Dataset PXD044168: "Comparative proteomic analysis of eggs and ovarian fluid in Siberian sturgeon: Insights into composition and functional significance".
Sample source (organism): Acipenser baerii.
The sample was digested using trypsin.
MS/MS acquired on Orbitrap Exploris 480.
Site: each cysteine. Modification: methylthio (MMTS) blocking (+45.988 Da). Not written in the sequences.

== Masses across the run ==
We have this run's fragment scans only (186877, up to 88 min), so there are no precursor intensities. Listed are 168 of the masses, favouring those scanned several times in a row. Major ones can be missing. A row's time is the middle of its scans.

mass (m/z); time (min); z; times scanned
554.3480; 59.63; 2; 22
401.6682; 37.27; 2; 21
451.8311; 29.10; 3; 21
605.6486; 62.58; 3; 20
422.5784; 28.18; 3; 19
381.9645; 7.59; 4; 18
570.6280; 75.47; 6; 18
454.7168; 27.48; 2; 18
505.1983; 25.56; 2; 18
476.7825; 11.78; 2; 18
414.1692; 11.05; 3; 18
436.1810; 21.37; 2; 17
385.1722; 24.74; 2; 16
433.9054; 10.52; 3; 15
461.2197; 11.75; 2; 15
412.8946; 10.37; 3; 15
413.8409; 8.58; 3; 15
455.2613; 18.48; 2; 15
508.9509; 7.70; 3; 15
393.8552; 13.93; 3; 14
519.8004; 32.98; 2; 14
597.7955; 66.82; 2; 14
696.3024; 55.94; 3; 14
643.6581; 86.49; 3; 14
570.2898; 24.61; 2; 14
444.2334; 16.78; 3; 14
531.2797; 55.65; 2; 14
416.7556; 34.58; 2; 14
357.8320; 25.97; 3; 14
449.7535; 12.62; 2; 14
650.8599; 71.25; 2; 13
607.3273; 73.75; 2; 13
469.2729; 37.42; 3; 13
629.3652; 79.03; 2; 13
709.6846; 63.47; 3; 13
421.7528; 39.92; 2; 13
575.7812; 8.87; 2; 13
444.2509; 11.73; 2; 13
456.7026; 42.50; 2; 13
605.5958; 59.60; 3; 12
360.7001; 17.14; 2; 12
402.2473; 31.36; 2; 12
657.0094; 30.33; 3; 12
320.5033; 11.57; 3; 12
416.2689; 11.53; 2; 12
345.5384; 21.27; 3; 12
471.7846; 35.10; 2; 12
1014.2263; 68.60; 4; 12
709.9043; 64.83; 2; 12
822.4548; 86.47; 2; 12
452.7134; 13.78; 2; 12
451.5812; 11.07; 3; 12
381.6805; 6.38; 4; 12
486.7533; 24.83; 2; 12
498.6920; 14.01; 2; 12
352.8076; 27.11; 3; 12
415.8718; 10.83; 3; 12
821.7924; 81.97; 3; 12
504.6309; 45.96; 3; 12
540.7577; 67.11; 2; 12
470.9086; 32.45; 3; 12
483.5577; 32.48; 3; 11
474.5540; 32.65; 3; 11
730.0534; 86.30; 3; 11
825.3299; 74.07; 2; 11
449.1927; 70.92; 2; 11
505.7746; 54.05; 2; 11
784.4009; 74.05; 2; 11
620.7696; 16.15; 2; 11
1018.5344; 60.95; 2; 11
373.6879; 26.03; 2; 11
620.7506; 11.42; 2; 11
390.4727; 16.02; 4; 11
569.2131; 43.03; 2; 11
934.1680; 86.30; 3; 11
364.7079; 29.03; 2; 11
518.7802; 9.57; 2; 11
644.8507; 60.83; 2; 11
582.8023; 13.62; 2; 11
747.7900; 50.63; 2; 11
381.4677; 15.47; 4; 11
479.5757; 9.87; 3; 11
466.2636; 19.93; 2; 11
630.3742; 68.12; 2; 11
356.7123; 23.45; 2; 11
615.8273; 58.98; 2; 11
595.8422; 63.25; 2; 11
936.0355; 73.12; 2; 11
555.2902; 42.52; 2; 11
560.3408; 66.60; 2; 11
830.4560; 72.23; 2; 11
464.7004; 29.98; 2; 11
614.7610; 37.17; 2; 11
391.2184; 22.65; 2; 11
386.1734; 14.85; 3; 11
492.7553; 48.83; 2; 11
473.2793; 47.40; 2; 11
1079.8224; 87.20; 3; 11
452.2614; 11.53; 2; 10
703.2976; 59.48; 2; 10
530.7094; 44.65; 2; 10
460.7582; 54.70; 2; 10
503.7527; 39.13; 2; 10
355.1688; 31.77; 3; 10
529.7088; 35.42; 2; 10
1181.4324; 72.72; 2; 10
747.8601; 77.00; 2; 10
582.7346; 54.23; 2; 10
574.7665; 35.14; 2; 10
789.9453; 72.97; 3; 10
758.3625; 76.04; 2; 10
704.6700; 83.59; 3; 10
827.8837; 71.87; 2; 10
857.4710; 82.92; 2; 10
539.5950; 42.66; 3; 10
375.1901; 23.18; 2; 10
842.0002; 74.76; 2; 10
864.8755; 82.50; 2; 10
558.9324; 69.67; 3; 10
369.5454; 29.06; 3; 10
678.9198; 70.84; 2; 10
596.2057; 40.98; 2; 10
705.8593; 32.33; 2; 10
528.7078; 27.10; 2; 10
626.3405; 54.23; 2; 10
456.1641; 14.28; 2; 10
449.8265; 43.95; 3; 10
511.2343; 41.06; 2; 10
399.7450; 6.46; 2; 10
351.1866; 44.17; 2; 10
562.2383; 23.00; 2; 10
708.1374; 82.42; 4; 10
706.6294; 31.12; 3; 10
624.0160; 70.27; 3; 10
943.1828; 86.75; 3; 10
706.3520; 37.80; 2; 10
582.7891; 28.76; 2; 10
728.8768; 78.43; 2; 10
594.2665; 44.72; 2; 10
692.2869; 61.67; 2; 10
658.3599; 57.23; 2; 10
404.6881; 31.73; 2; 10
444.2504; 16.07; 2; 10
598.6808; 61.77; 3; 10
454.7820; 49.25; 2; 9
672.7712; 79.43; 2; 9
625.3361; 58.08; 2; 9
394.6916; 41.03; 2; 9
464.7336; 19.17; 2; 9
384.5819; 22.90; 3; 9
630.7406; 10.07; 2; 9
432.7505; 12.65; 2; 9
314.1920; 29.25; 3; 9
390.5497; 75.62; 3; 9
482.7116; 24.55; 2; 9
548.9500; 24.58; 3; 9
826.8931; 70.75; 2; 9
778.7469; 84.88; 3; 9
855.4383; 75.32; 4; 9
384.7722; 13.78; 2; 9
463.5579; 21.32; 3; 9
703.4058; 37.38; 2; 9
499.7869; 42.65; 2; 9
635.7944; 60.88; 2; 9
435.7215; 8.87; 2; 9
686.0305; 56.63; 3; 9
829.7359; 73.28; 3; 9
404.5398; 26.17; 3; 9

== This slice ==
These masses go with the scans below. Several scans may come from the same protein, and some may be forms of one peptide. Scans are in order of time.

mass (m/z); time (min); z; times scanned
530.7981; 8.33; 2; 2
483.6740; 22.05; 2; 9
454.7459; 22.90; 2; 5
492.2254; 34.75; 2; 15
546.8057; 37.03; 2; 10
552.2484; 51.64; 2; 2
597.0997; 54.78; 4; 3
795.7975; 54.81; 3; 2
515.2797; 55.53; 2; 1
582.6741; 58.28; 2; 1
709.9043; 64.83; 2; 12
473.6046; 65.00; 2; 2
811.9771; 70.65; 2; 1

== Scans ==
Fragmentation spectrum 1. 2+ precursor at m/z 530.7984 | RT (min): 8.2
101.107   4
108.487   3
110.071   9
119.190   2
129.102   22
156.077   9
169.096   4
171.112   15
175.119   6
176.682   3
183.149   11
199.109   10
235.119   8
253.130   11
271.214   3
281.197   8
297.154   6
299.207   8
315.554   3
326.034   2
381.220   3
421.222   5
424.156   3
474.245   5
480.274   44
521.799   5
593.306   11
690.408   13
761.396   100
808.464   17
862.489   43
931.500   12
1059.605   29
Assignment: TPTALRPAPH (0.99)
Peak annotations:
* 110.071 = imm H
* 156.077 = y1
* 169.096 = int. PA
* 171.112 = a2
* 199.109 = b2
* 235.119 = y2-H2O
* 253.130 = y2
* 381.220 = y7++
* 421.222 = y4
* 480.274 = y9++
* 521.799 = precursor-H2O++
* 690.408 = y6
* 808.464 = b8
* 862.489 = y8

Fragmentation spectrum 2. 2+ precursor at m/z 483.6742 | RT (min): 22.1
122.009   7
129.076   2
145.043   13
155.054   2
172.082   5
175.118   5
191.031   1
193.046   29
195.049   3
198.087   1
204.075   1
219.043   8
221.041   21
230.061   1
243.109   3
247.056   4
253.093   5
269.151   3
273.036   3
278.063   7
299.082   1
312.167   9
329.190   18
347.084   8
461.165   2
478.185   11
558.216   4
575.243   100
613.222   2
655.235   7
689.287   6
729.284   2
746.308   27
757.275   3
Assignment: CAGNPCPGR (0.99)
Peak annotations:
* 122.009 = a1
* 175.118 = y1
* 193.046 = a2
* 221.041 = b2
* 243.109 = int. AGN
* 247.056 = int. PC
* 278.063 = b3
* 312.167 = y3-NH3
* 329.190 = y3
* 461.165 = y4-NH3
* 478.185 = y4
* 558.216 = y5-NH3
* 575.243 = y5
* 689.287 = y6
* 729.284 = y7-NH3
* 746.308 = y7

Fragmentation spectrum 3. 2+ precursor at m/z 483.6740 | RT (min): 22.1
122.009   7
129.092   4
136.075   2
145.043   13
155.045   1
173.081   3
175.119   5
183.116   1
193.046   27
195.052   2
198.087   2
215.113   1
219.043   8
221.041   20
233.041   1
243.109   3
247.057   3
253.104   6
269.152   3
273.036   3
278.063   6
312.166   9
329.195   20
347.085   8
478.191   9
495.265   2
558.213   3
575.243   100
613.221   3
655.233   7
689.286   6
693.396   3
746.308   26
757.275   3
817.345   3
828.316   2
The same precursor as scan 2 and at about the same time. Recurring here: scan 2's b2, b3, y1, y3, y4, y5, y6 and y7.
Assignment: CAGNPCPGR (0.99)
Peak annotations:
* 122.009 = a1
* 175.119 = y1
* 193.046 = a2
* 215.113 = y2-NH3
* 221.041 = b2
* 243.109 = int. AGN
* 247.057 = int. PC
* 278.063 = b3
* 312.166 = y3-NH3
* 329.195 = y3
* 478.191 = y4
* 558.213 = y5-NH3
* 575.243 = y5
* 689.286 = y6
* 746.308 = y7
* 817.345 = y8

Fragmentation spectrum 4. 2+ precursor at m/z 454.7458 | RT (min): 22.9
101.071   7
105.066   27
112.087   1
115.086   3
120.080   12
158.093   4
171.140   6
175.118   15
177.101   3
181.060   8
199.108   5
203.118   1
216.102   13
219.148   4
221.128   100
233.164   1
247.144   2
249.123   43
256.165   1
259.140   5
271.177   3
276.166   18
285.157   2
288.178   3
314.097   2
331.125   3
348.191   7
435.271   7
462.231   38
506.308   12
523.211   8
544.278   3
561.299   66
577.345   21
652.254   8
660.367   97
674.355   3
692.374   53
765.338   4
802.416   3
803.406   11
Assignment: TFVVGETR (0.99)
Peak annotations:
* 112.087 = imm R-NH3
* 120.080 = imm F
* 158.093 = y1-NH3
* 175.118 = y1
* 219.148 = int. FV-CO
* 221.128 = a2
* 247.144 = int. FV
* 249.123 = b2
* 259.140 = y2-NH3
* 276.166 = y2
* 348.191 = b3
* 462.231 = y4
* 544.278 = y5-NH3
* 561.299 = y5
* 660.367 = y6
Further peaks fit a co-eluting peptide: AALEACQR, charge 2, m/z 454.21; its peaks: b3 256.165, y4 523.211, y5 652.254, y6 765.338

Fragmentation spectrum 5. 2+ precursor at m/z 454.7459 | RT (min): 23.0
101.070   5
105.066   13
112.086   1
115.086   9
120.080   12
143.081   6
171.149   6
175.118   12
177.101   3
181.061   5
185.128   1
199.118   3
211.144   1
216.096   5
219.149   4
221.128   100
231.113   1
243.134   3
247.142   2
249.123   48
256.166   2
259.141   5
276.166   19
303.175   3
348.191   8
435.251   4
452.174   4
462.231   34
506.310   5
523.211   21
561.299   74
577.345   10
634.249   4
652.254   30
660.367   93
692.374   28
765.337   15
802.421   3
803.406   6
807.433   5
The same precursor as scan 4 and at about the same time. The peaks in common include scan 4's b2, b3, y1, y2, y4, y5 and y6.
Assignment: TFVVGETR (0.99)
Peak annotations:
* 112.086 = imm R-NH3
* 120.080 = imm F
* 175.118 = y1
* 219.149 = int. FV-CO
* 221.128 = a2
* 231.113 = b2-H2O
* 247.142 = int. FV
* 249.123 = b2
* 259.141 = y2-NH3
* 276.166 = y2
* 348.191 = b3
* 462.231 = y4
* 561.299 = y5
* 660.367 = y6
* 807.433 = y7
Further peaks fit a co-eluting peptide: AALEACQR, charge 2, m/z 454.21; its peaks: b2 143.081, b3 256.166, y2 303.175, y3 452.174, y4 523.211, y5 652.254, y6 765.337

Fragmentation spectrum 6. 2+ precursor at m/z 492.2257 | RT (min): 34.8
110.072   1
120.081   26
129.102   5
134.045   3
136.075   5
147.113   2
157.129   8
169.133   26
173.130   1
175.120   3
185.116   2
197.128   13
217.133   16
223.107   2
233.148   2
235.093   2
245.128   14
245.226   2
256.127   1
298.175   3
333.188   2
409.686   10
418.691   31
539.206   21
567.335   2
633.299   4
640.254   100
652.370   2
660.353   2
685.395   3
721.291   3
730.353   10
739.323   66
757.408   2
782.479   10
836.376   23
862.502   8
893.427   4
Assignment: FPVTGCGTR (0.99)
Peak annotations:
* 120.081 = imm F
* 169.133 = int. PV-CO
* 175.120 = y1
* 197.128 = int. PV
* 217.133 = a2
* 245.128 = b2
* 298.175 = int. PVT
* 333.188 = y3
* 409.686 = y8-H2O++
* 418.691 = y8++
* 539.206 = y5
* 640.254 = y6
* 739.323 = y7
* 836.376 = y8

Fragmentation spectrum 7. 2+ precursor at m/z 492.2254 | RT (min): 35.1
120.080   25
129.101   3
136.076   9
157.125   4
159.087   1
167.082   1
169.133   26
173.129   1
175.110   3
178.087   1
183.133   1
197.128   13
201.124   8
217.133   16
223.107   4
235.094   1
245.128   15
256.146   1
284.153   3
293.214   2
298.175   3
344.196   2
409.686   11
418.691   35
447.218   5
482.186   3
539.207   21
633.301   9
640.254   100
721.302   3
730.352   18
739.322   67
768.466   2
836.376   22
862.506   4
Same precursor as scan 6 and at about the same time. The peaks in common include scan 6's b2, y5, y6, y7, y8 and y8++.
Assignment: FPVTGCGTR (0.99)
Peak annotations:
* 120.080 = imm F
* 169.133 = int. PV-CO
* 173.129 = int. VT-CO
* 197.128 = int. PV
* 201.124 = int. VT
* 217.133 = a2
* 245.128 = b2
* 298.175 = int. PVT
* 344.196 = b3
* 409.686 = y8-H2O++
* 418.691 = y8++
* 482.186 = y4
* 539.207 = y5
* 640.254 = y6
* 739.322 = y7
* 836.376 = y8

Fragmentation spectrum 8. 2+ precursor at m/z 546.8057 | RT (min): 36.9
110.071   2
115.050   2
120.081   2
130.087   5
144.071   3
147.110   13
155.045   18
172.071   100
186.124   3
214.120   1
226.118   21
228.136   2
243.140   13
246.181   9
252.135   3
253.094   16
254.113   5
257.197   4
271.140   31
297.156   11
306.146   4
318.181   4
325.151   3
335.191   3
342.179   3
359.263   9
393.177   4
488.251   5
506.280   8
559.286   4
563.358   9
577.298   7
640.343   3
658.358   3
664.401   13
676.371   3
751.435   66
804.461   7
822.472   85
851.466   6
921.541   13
Assignment: GNVASTGFLVK (0.99)
Peak annotations:
* 120.081 = imm F
* 130.087 = y1-NH3
* 147.110 = y1
* 155.045 = b2-NH3
* 172.071 = b2
* 186.124 = int. NV-CO
* 214.120 = int. NV
* 246.181 = y2
* 254.113 = b3-NH3
* 271.140 = b3
* 306.146 = int. TGF
* 318.181 = int. GFL
* 325.151 = b4-NH3
* 342.179 = b4
* 359.263 = y3
* 393.177 = int. STGF
* 563.358 = y5
* 664.401 = y6
* 751.435 = y7
* 804.461 = y8-H2O
* 822.472 = y8
* 921.541 = y9

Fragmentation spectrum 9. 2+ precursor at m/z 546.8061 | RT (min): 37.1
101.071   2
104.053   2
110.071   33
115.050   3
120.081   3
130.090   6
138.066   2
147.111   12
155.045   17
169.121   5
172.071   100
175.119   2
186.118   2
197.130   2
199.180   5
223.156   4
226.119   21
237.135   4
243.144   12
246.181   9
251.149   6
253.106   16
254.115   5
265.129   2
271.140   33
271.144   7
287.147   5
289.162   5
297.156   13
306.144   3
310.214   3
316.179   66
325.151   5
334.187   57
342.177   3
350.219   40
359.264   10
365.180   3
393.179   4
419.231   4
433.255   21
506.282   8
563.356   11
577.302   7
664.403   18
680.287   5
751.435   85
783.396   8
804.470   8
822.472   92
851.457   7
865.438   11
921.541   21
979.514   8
The same precursor as scan 8 and at about the same time. Recurring here: scan 8's y1, y2, y3, y5, y6, y7, y8 and y9.
Assignment: GNVASTGFLVK (0.99)
Peak annotations:
* 120.081 = imm F
* 147.111 = y1
* 155.045 = b2-NH3
* 172.071 = b2
* 243.144 = a3
* 246.181 = y2
* 254.115 = b3-NH3
* 271.140 = b3
* 306.144 = int. TGF
* 325.151 = b4-NH3
* 342.177 = b4
* 359.264 = y3
* 393.179 = int. STGF
* 419.231 = int. TGFL
* 563.356 = y5
* 664.403 = y6
* 751.435 = y7
* 822.472 = y8
* 921.541 = y9

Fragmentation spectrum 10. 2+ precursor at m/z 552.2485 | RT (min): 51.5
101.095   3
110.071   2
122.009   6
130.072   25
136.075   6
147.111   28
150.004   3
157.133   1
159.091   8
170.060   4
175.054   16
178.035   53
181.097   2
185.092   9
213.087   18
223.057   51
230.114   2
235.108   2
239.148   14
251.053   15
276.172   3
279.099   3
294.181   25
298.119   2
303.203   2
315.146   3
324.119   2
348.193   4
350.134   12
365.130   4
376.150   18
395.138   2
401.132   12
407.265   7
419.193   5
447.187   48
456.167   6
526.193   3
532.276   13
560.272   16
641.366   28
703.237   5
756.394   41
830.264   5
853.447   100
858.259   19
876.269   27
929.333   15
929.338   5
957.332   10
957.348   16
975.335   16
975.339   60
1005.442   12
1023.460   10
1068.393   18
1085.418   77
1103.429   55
Assignment: CTPDYAIFK (0.99)
Peak annotations:
* 122.009 = a1
* 136.075 = imm Y
* 147.111 = y1
* 223.057 = a2
* 251.053 = b2
* 276.172 = y2-H2O
* 294.181 = y2
* 348.193 = int. YAI
* 350.134 = int. DYA
* 376.150 = int. PDY
* 407.265 = y3
* 447.187 = int. PDYA
* 560.272 = int. PDYAI
* 641.366 = y5
* 756.394 = y6
* 853.447 = y7

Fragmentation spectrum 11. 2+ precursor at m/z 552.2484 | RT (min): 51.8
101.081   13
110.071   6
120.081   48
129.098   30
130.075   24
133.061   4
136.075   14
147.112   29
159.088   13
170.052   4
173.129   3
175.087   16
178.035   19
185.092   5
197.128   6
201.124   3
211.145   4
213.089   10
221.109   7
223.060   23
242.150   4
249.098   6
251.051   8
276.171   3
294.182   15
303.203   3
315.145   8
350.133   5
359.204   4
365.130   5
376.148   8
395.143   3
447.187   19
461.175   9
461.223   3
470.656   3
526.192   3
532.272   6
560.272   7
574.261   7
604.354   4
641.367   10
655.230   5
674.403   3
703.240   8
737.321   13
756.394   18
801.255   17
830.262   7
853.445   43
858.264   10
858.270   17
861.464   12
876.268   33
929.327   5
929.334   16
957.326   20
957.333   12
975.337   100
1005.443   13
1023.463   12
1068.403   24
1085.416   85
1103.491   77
The same precursor as scan 10 and at about the same time. The peaks in common include that scan's b2, y1, y2, y5, y6 and y7.
Assignment: CTPDYAIFK (0.99)
Peak annotations:
* 120.081 = imm F
* 136.075 = imm Y
* 147.112 = y1
* 223.060 = a2
* 251.051 = b2
* 276.171 = y2-H2O
* 294.182 = y2
* 350.133 = int. DYA
* 376.148 = int. PDY
* 447.187 = int. PDYA
* 560.272 = int. PDYAI
* 641.367 = y5
* 756.394 = y6
* 853.445 = y7
* 1103.491 = precursor

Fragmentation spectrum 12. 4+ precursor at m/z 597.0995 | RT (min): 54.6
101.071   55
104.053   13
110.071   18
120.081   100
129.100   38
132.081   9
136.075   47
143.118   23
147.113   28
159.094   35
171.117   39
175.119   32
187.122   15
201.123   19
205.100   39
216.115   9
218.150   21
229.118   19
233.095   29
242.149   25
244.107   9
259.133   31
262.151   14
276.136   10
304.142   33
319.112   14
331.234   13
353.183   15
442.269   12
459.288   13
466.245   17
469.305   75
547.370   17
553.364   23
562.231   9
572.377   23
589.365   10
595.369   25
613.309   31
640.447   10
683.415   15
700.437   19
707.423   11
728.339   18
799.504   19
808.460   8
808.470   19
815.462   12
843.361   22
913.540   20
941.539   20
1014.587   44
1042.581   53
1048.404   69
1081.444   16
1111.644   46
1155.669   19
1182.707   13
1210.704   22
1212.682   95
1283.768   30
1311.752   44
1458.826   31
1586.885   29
Assignment: TPTALRPAPHLGVFQVQLQIAK (0.99)
Peak annotations:
* 101.071 = imm Q
* 110.071 = imm H
* 120.081 = imm F
* 147.113 = y1
* 201.123 = y2-NH3
* 218.150 = y2
* 331.234 = y3
* 353.183 = b4-H2O
* 442.269 = y4-NH3
* 459.288 = y4
* 572.377 = y5
* 683.415 = y6-NH3
* 700.437 = y6
* 799.504 = y7
* 808.470 = b8
* 1014.587 = a10
* 1042.581 = b10
* 1155.669 = b11
* 1212.682 = b12
* 1311.752 = b13
* 1458.826 = b14
* 1586.885 = b15

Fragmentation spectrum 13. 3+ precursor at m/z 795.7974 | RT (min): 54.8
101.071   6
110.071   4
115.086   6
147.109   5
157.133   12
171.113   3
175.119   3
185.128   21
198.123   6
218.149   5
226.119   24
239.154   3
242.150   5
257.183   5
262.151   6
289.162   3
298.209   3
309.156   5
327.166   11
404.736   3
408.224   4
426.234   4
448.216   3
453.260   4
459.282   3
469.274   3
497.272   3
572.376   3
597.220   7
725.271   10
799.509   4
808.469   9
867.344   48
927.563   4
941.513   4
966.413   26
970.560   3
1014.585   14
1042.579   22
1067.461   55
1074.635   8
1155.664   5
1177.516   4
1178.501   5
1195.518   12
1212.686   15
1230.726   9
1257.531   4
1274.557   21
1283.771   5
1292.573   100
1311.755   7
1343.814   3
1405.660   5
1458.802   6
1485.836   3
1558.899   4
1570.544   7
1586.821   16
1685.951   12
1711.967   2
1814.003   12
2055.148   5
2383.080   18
The same neutral mass as scan 12, at another charge and at about the same time. Recurring here: scan 12's b10, b11, b12, b13, b14, y2, y5 and y7.
Assignment: TPTALRPAPHLGVFQVQLQIAK (0.99)
Peak annotations:
* 101.071 = imm Q
* 110.071 = imm H
* 171.113 = a2
* 218.149 = y2
* 404.736 = b8++
* 453.260 = b9++
* 469.274 = int. QVQL
* 572.376 = y5
* 799.509 = y7
* 808.469 = b8
* 927.563 = y8
* 1014.585 = a10
* 1042.579 = b10
* 1074.635 = y9
* 1155.664 = b11
* 1212.686 = b12
* 1230.726 = y11
* 1311.755 = b13
* 1343.814 = y12
* 1458.802 = b14
* 1685.951 = b16
* 1814.003 = b17
* 2055.148 = b19
Further peaks fit a co-eluting peptide: ALLPQTVAAQCGESR, charge 2, m/z 795.39; its peaks: y1 175.119, b2 185.128, y2 262.151, y4 448.216, y6 725.271, y8 867.344, y9 966.413, y10 1067.461, y11 1195.518, y12 1292.573, y13 1405.660

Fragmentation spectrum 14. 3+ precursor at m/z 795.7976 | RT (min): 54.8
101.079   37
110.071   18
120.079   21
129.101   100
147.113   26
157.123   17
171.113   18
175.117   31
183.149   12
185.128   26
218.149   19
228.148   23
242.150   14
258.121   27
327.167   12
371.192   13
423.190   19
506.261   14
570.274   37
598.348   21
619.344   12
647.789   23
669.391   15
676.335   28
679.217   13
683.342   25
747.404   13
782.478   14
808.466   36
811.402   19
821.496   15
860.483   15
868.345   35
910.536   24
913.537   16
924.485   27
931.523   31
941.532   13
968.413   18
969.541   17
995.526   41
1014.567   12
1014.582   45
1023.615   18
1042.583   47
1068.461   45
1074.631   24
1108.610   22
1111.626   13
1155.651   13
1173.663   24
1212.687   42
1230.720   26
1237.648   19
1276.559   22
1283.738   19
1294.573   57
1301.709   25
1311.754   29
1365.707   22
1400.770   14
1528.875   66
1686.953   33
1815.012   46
Same precursor as scan 13 and at about the same time. Shared peaks include that scan's b8, b10, b12, b13, y2, y9 and y11.
Assignment: TPTALRPAPHLGVFQVQLQIAK (0.90)
Peak annotations:
* 110.071 = imm H
* 120.079 = imm F
* 129.101 = y1-H2O
* 147.113 = y1
* 171.113 = a2
* 218.149 = y2
* 371.192 = b4
* 782.478 = y7-NH3
* 808.466 = b8
* 910.536 = y8-NH3
* 1014.582 = a10
* 1042.583 = b10
* 1074.631 = y9
* 1111.626 = b21-NH3++
* 1212.687 = b12
* 1230.720 = y11
* 1311.754 = b13

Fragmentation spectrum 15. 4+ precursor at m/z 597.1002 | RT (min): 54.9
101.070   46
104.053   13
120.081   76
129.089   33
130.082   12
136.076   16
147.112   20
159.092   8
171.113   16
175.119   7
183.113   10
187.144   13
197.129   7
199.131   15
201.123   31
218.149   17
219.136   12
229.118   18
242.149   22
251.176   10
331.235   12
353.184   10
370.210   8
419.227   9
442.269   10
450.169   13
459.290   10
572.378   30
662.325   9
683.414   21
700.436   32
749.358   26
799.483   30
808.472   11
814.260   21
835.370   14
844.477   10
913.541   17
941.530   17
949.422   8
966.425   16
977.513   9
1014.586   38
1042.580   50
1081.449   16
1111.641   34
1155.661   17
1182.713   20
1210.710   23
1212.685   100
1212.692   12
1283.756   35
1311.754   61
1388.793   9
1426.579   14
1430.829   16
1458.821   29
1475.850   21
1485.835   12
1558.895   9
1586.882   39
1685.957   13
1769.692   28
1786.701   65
The same neutral mass as scan 14, at another charge and at about the same time. The peaks in common include scan 14's b8, b10, b12, b13, y1 and y2.
Assignment: TPTALRPAPHLGVFQVQLQIAK (0.99)
Peak annotations:
* 101.070 = imm Q
* 120.081 = imm F
* 147.112 = y1
* 171.113 = a2
* 201.123 = y2-NH3
* 218.149 = y2
* 242.149 = int. QL
* 331.235 = y3
* 353.184 = b4-H2O
* 370.210 = int. QLQ
* 442.269 = y4-NH3
* 459.290 = y4
* 572.378 = y5
* 683.414 = y6-NH3
* 700.436 = y6
* 808.472 = b8
* 1014.586 = a10
* 1042.580 = b10
* 1155.661 = b11
* 1212.685 = b12
* 1283.756 = a13
* 1311.754 = b13
* 1430.829 = a14
* 1458.821 = b14
* 1558.895 = a15
* 1586.882 = b15
* 1685.957 = b16

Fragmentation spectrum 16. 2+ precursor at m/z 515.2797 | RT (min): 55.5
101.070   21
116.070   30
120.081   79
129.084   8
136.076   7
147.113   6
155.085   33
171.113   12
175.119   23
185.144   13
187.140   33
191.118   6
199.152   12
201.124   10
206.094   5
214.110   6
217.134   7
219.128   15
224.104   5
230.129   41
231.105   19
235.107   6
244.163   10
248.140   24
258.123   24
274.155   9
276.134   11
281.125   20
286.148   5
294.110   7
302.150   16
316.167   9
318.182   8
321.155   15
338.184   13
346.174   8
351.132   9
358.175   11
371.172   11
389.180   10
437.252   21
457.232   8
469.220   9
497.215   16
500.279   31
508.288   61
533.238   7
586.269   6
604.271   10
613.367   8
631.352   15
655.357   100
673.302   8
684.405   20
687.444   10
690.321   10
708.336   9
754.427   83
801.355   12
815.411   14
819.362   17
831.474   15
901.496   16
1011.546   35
Assignment: QFVFAVYR (0.99)
Peak annotations:
* 101.070 = a1
* 120.081 = imm F
* 136.076 = imm Y
* 171.113 = int. AV
* 175.119 = y1
* 248.140 = a2
* 258.123 = b2-H2O
* 276.134 = b2
* 318.182 = int. VFA
* 321.155 = y2-NH3
* 338.184 = y2
* 358.175 = b3-NH3
* 437.252 = y3
* 508.288 = y4
* 655.357 = y5
* 754.427 = y6
* 901.496 = y7

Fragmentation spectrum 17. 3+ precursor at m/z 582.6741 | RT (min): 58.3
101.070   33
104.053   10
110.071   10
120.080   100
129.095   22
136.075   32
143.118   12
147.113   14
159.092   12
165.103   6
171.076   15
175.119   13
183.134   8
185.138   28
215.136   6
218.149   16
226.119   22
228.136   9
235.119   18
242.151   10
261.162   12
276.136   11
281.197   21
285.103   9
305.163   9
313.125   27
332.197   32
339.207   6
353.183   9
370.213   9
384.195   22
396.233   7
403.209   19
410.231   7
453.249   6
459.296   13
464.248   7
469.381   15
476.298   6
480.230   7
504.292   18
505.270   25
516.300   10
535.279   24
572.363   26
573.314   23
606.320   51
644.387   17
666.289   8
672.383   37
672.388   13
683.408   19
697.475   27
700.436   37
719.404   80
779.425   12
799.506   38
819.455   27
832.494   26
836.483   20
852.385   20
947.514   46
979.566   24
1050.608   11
Against scan 12, the neutral mass is about 639.37 Da lighter. Shared peaks include scan 12's y1, y2, y4, y6 and y7. Moved by the same mass: that scan's b10 to 403.209 (b4 here), b11 to 516.300 (b5 here), b12 to 573.314 (b6 here), b13 to 672.383 (b7 here), b14 to 819.455 (b8 here).
Assignment: PAPHLGVFQVQLQIAK (0.99)
Peak annotations:
* 101.070 = imm Q
* 110.071 = imm H
* 120.080 = imm F
* 147.113 = y1
* 218.149 = y2
* 403.209 = b4
* 410.231 = b8++
* 459.296 = y4
* 504.292 = int. PHLGV
* 516.300 = b5
* 573.314 = b6
* 644.387 = a7
* 672.383 = b7
* 683.408 = y6-NH3
* 700.436 = y6
* 799.506 = y7
* 819.455 = b8
* 947.514 = b9

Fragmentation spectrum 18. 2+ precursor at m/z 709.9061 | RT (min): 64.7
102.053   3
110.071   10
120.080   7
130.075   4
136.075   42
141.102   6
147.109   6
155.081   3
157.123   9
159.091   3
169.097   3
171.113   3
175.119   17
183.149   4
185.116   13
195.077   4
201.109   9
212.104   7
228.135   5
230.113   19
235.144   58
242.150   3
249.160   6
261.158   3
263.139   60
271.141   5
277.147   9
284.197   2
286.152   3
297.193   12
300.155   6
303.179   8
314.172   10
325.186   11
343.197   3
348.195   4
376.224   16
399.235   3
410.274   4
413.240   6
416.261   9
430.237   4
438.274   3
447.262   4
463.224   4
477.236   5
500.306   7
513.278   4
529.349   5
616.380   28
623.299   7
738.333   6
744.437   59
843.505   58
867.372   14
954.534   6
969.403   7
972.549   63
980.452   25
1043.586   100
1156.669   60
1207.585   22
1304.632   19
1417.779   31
Assignment: VYLAEVQSLIQR (0.99)
Peak annotations:
* 136.075 = imm Y
* 175.119 = y1
* 228.135 = int. VQ
* 235.144 = a2
* 242.150 = int. IQ
* 263.139 = b2
* 286.152 = y2-NH3
* 300.155 = int. AEV
* 303.179 = y2
* 314.172 = int. LAE
* 348.195 = int. YLA
* 376.224 = b3
* 399.235 = y3-NH3
* 413.240 = int. LAEV
* 416.261 = y3
* 447.262 = b4
* 477.236 = int. YLAE
* 529.349 = y4
* 616.380 = y5
* 744.437 = y6
* 843.505 = y7
* 954.534 = y8-H2O
* 972.549 = y8
* 1043.586 = y9
* 1156.669 = y10

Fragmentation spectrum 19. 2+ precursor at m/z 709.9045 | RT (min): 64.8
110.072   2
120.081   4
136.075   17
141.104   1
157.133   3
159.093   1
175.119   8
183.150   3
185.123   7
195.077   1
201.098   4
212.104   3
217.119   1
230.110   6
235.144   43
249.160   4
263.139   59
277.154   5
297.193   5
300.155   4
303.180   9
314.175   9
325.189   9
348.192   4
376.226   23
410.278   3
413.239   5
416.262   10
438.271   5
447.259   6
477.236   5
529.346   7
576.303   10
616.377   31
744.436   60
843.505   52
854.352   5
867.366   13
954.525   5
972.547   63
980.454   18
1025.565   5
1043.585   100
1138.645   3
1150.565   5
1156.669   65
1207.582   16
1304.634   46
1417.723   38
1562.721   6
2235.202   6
Same precursor as scan 18 and at about the same time. The peaks in common include scan 18's y3, y4, y5, y6, y7, y8, y9 and y10.
Assignment: VYLAEVQSLIQR (0.99)
Peak annotations:
* 136.075 = imm Y
* 175.119 = y1
* 235.144 = a2
* 249.160 = int. YL-CO
* 263.139 = b2
* 277.154 = int. YL
* 300.155 = int. AEV
* 303.180 = y2
* 348.192 = int. YLA
* 376.226 = b3
* 413.239 = int. LAEV
* 416.262 = y3
* 447.259 = b4
* 477.236 = int. YLAE
* 529.346 = y4
* 576.303 = b5
* 616.377 = y5
* 744.436 = y6
* 843.505 = y7
* 972.547 = y8
* 1025.565 = y9-H2O
* 1043.585 = y9
* 1156.669 = y10

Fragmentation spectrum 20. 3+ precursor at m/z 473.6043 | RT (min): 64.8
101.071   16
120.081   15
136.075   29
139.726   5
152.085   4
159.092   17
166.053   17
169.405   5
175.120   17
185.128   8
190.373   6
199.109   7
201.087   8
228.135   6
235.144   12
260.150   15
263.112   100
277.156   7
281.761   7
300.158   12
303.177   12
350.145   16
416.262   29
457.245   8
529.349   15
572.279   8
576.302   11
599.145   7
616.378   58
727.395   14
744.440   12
Same neutral mass as scan 19, in a different charge state and at about the same time. The peaks in common include scan 19's b5, y1, y2, y3, y4, y5 and y6.
Assignment: VYLAEVQSLIQR (0.99)
Peak annotations:
* 101.071 = imm Q
* 136.075 = imm Y
* 175.120 = y1
* 185.128 = int. LA
* 201.087 = int. AE
* 228.135 = int. VQ
* 235.144 = a2
* 277.156 = int. YL
* 300.158 = int. AEV
* 303.177 = y2
* 416.262 = y3
* 529.349 = y4
* 576.302 = b5
* 616.378 = y5
* 744.440 = y6

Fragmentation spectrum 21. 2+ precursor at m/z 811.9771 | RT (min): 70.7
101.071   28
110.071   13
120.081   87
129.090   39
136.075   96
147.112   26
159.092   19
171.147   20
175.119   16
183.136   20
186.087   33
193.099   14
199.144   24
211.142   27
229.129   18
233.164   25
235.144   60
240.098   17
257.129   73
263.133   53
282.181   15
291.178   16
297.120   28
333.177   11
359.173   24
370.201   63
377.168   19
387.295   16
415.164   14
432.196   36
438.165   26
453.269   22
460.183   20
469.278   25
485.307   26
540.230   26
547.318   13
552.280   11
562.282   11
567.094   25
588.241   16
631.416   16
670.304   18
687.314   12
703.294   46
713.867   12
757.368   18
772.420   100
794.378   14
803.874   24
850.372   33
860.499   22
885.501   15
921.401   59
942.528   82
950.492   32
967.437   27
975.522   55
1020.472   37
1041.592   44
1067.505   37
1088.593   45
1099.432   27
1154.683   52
Assignment: NAALVLVGIPLETGQK (0.99)
Peak annotations:
* 101.071 = imm Q
* 147.112 = y1
* 186.087 = b2
* 229.129 = a3
* 240.098 = b3-NH3
* 257.129 = b3
* 370.201 = b4
* 453.269 = int. IPLE
* 469.278 = b5
* 562.282 = y5
* 772.420 = y7
* 885.501 = y8
* 942.528 = y9
* 1041.592 = y10
* 1154.683 = y11
Further peaks fit a co-eluting peptide: QQGYQVAFYYDDK, charge 2, m/z 812.86; its peaks: y3 377.168, y4 540.230, y5 703.294, y7 921.401, y8 1020.472

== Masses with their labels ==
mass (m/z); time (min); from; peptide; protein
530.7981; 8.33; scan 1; TPTALRPAPH; Uncharacterized protein (A0AAD8CS20)
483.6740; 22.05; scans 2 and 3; CAGNPCPGR; Uncharacterized protein (A0AAD8CS20)
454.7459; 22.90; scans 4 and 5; TFVVGETR; Uncharacterized protein (A0AAD8CS20)
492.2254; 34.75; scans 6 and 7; FPVTGCGTR; Uncharacterized protein (A0AAD8CS20)
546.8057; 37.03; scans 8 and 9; GNVASTGFLVK; Uncharacterized protein (A0AAD8CS20)
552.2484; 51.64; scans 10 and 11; CTPDYAIFK; Uncharacterized protein (A0AAD8CS20)
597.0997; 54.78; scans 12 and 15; TPTALRPAPHLGVFQVQLQIAK; Uncharacterized protein (A0AAD8CS20)
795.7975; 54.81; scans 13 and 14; TPTALRPAPHLGVFQVQLQIAK; Uncharacterized protein (A0AAD8CS20)
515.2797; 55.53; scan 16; QFVFAVYR; Uncharacterized protein (A0AAD8CS20)
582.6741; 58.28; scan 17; PAPHLGVFQVQLQIAK; Uncharacterized protein (A0AAD8CS20)
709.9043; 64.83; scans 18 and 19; VYLAEVQSLIQR; Uncharacterized protein (A0AAD8CS20)
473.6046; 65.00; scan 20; VYLAEVQSLIQR; Uncharacterized protein (A0AAD8CS20)
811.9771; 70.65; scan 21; NAALVLVGIPLETGQK; COPS4

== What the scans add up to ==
- Scans 1, 2, 3, 4, 5, 6, 7, 8, 9, 10, 11, 12, 13, 14, 15, 16, 17, 18, 19 and 20: 10 peptides of Uncharacterized protein (AOXY_G25751, A0AAD8CS20, Acipenser oxyrinchus). These scans cover residues 602-609, 634-671, 696-728 and 873-881 of its 888 residues.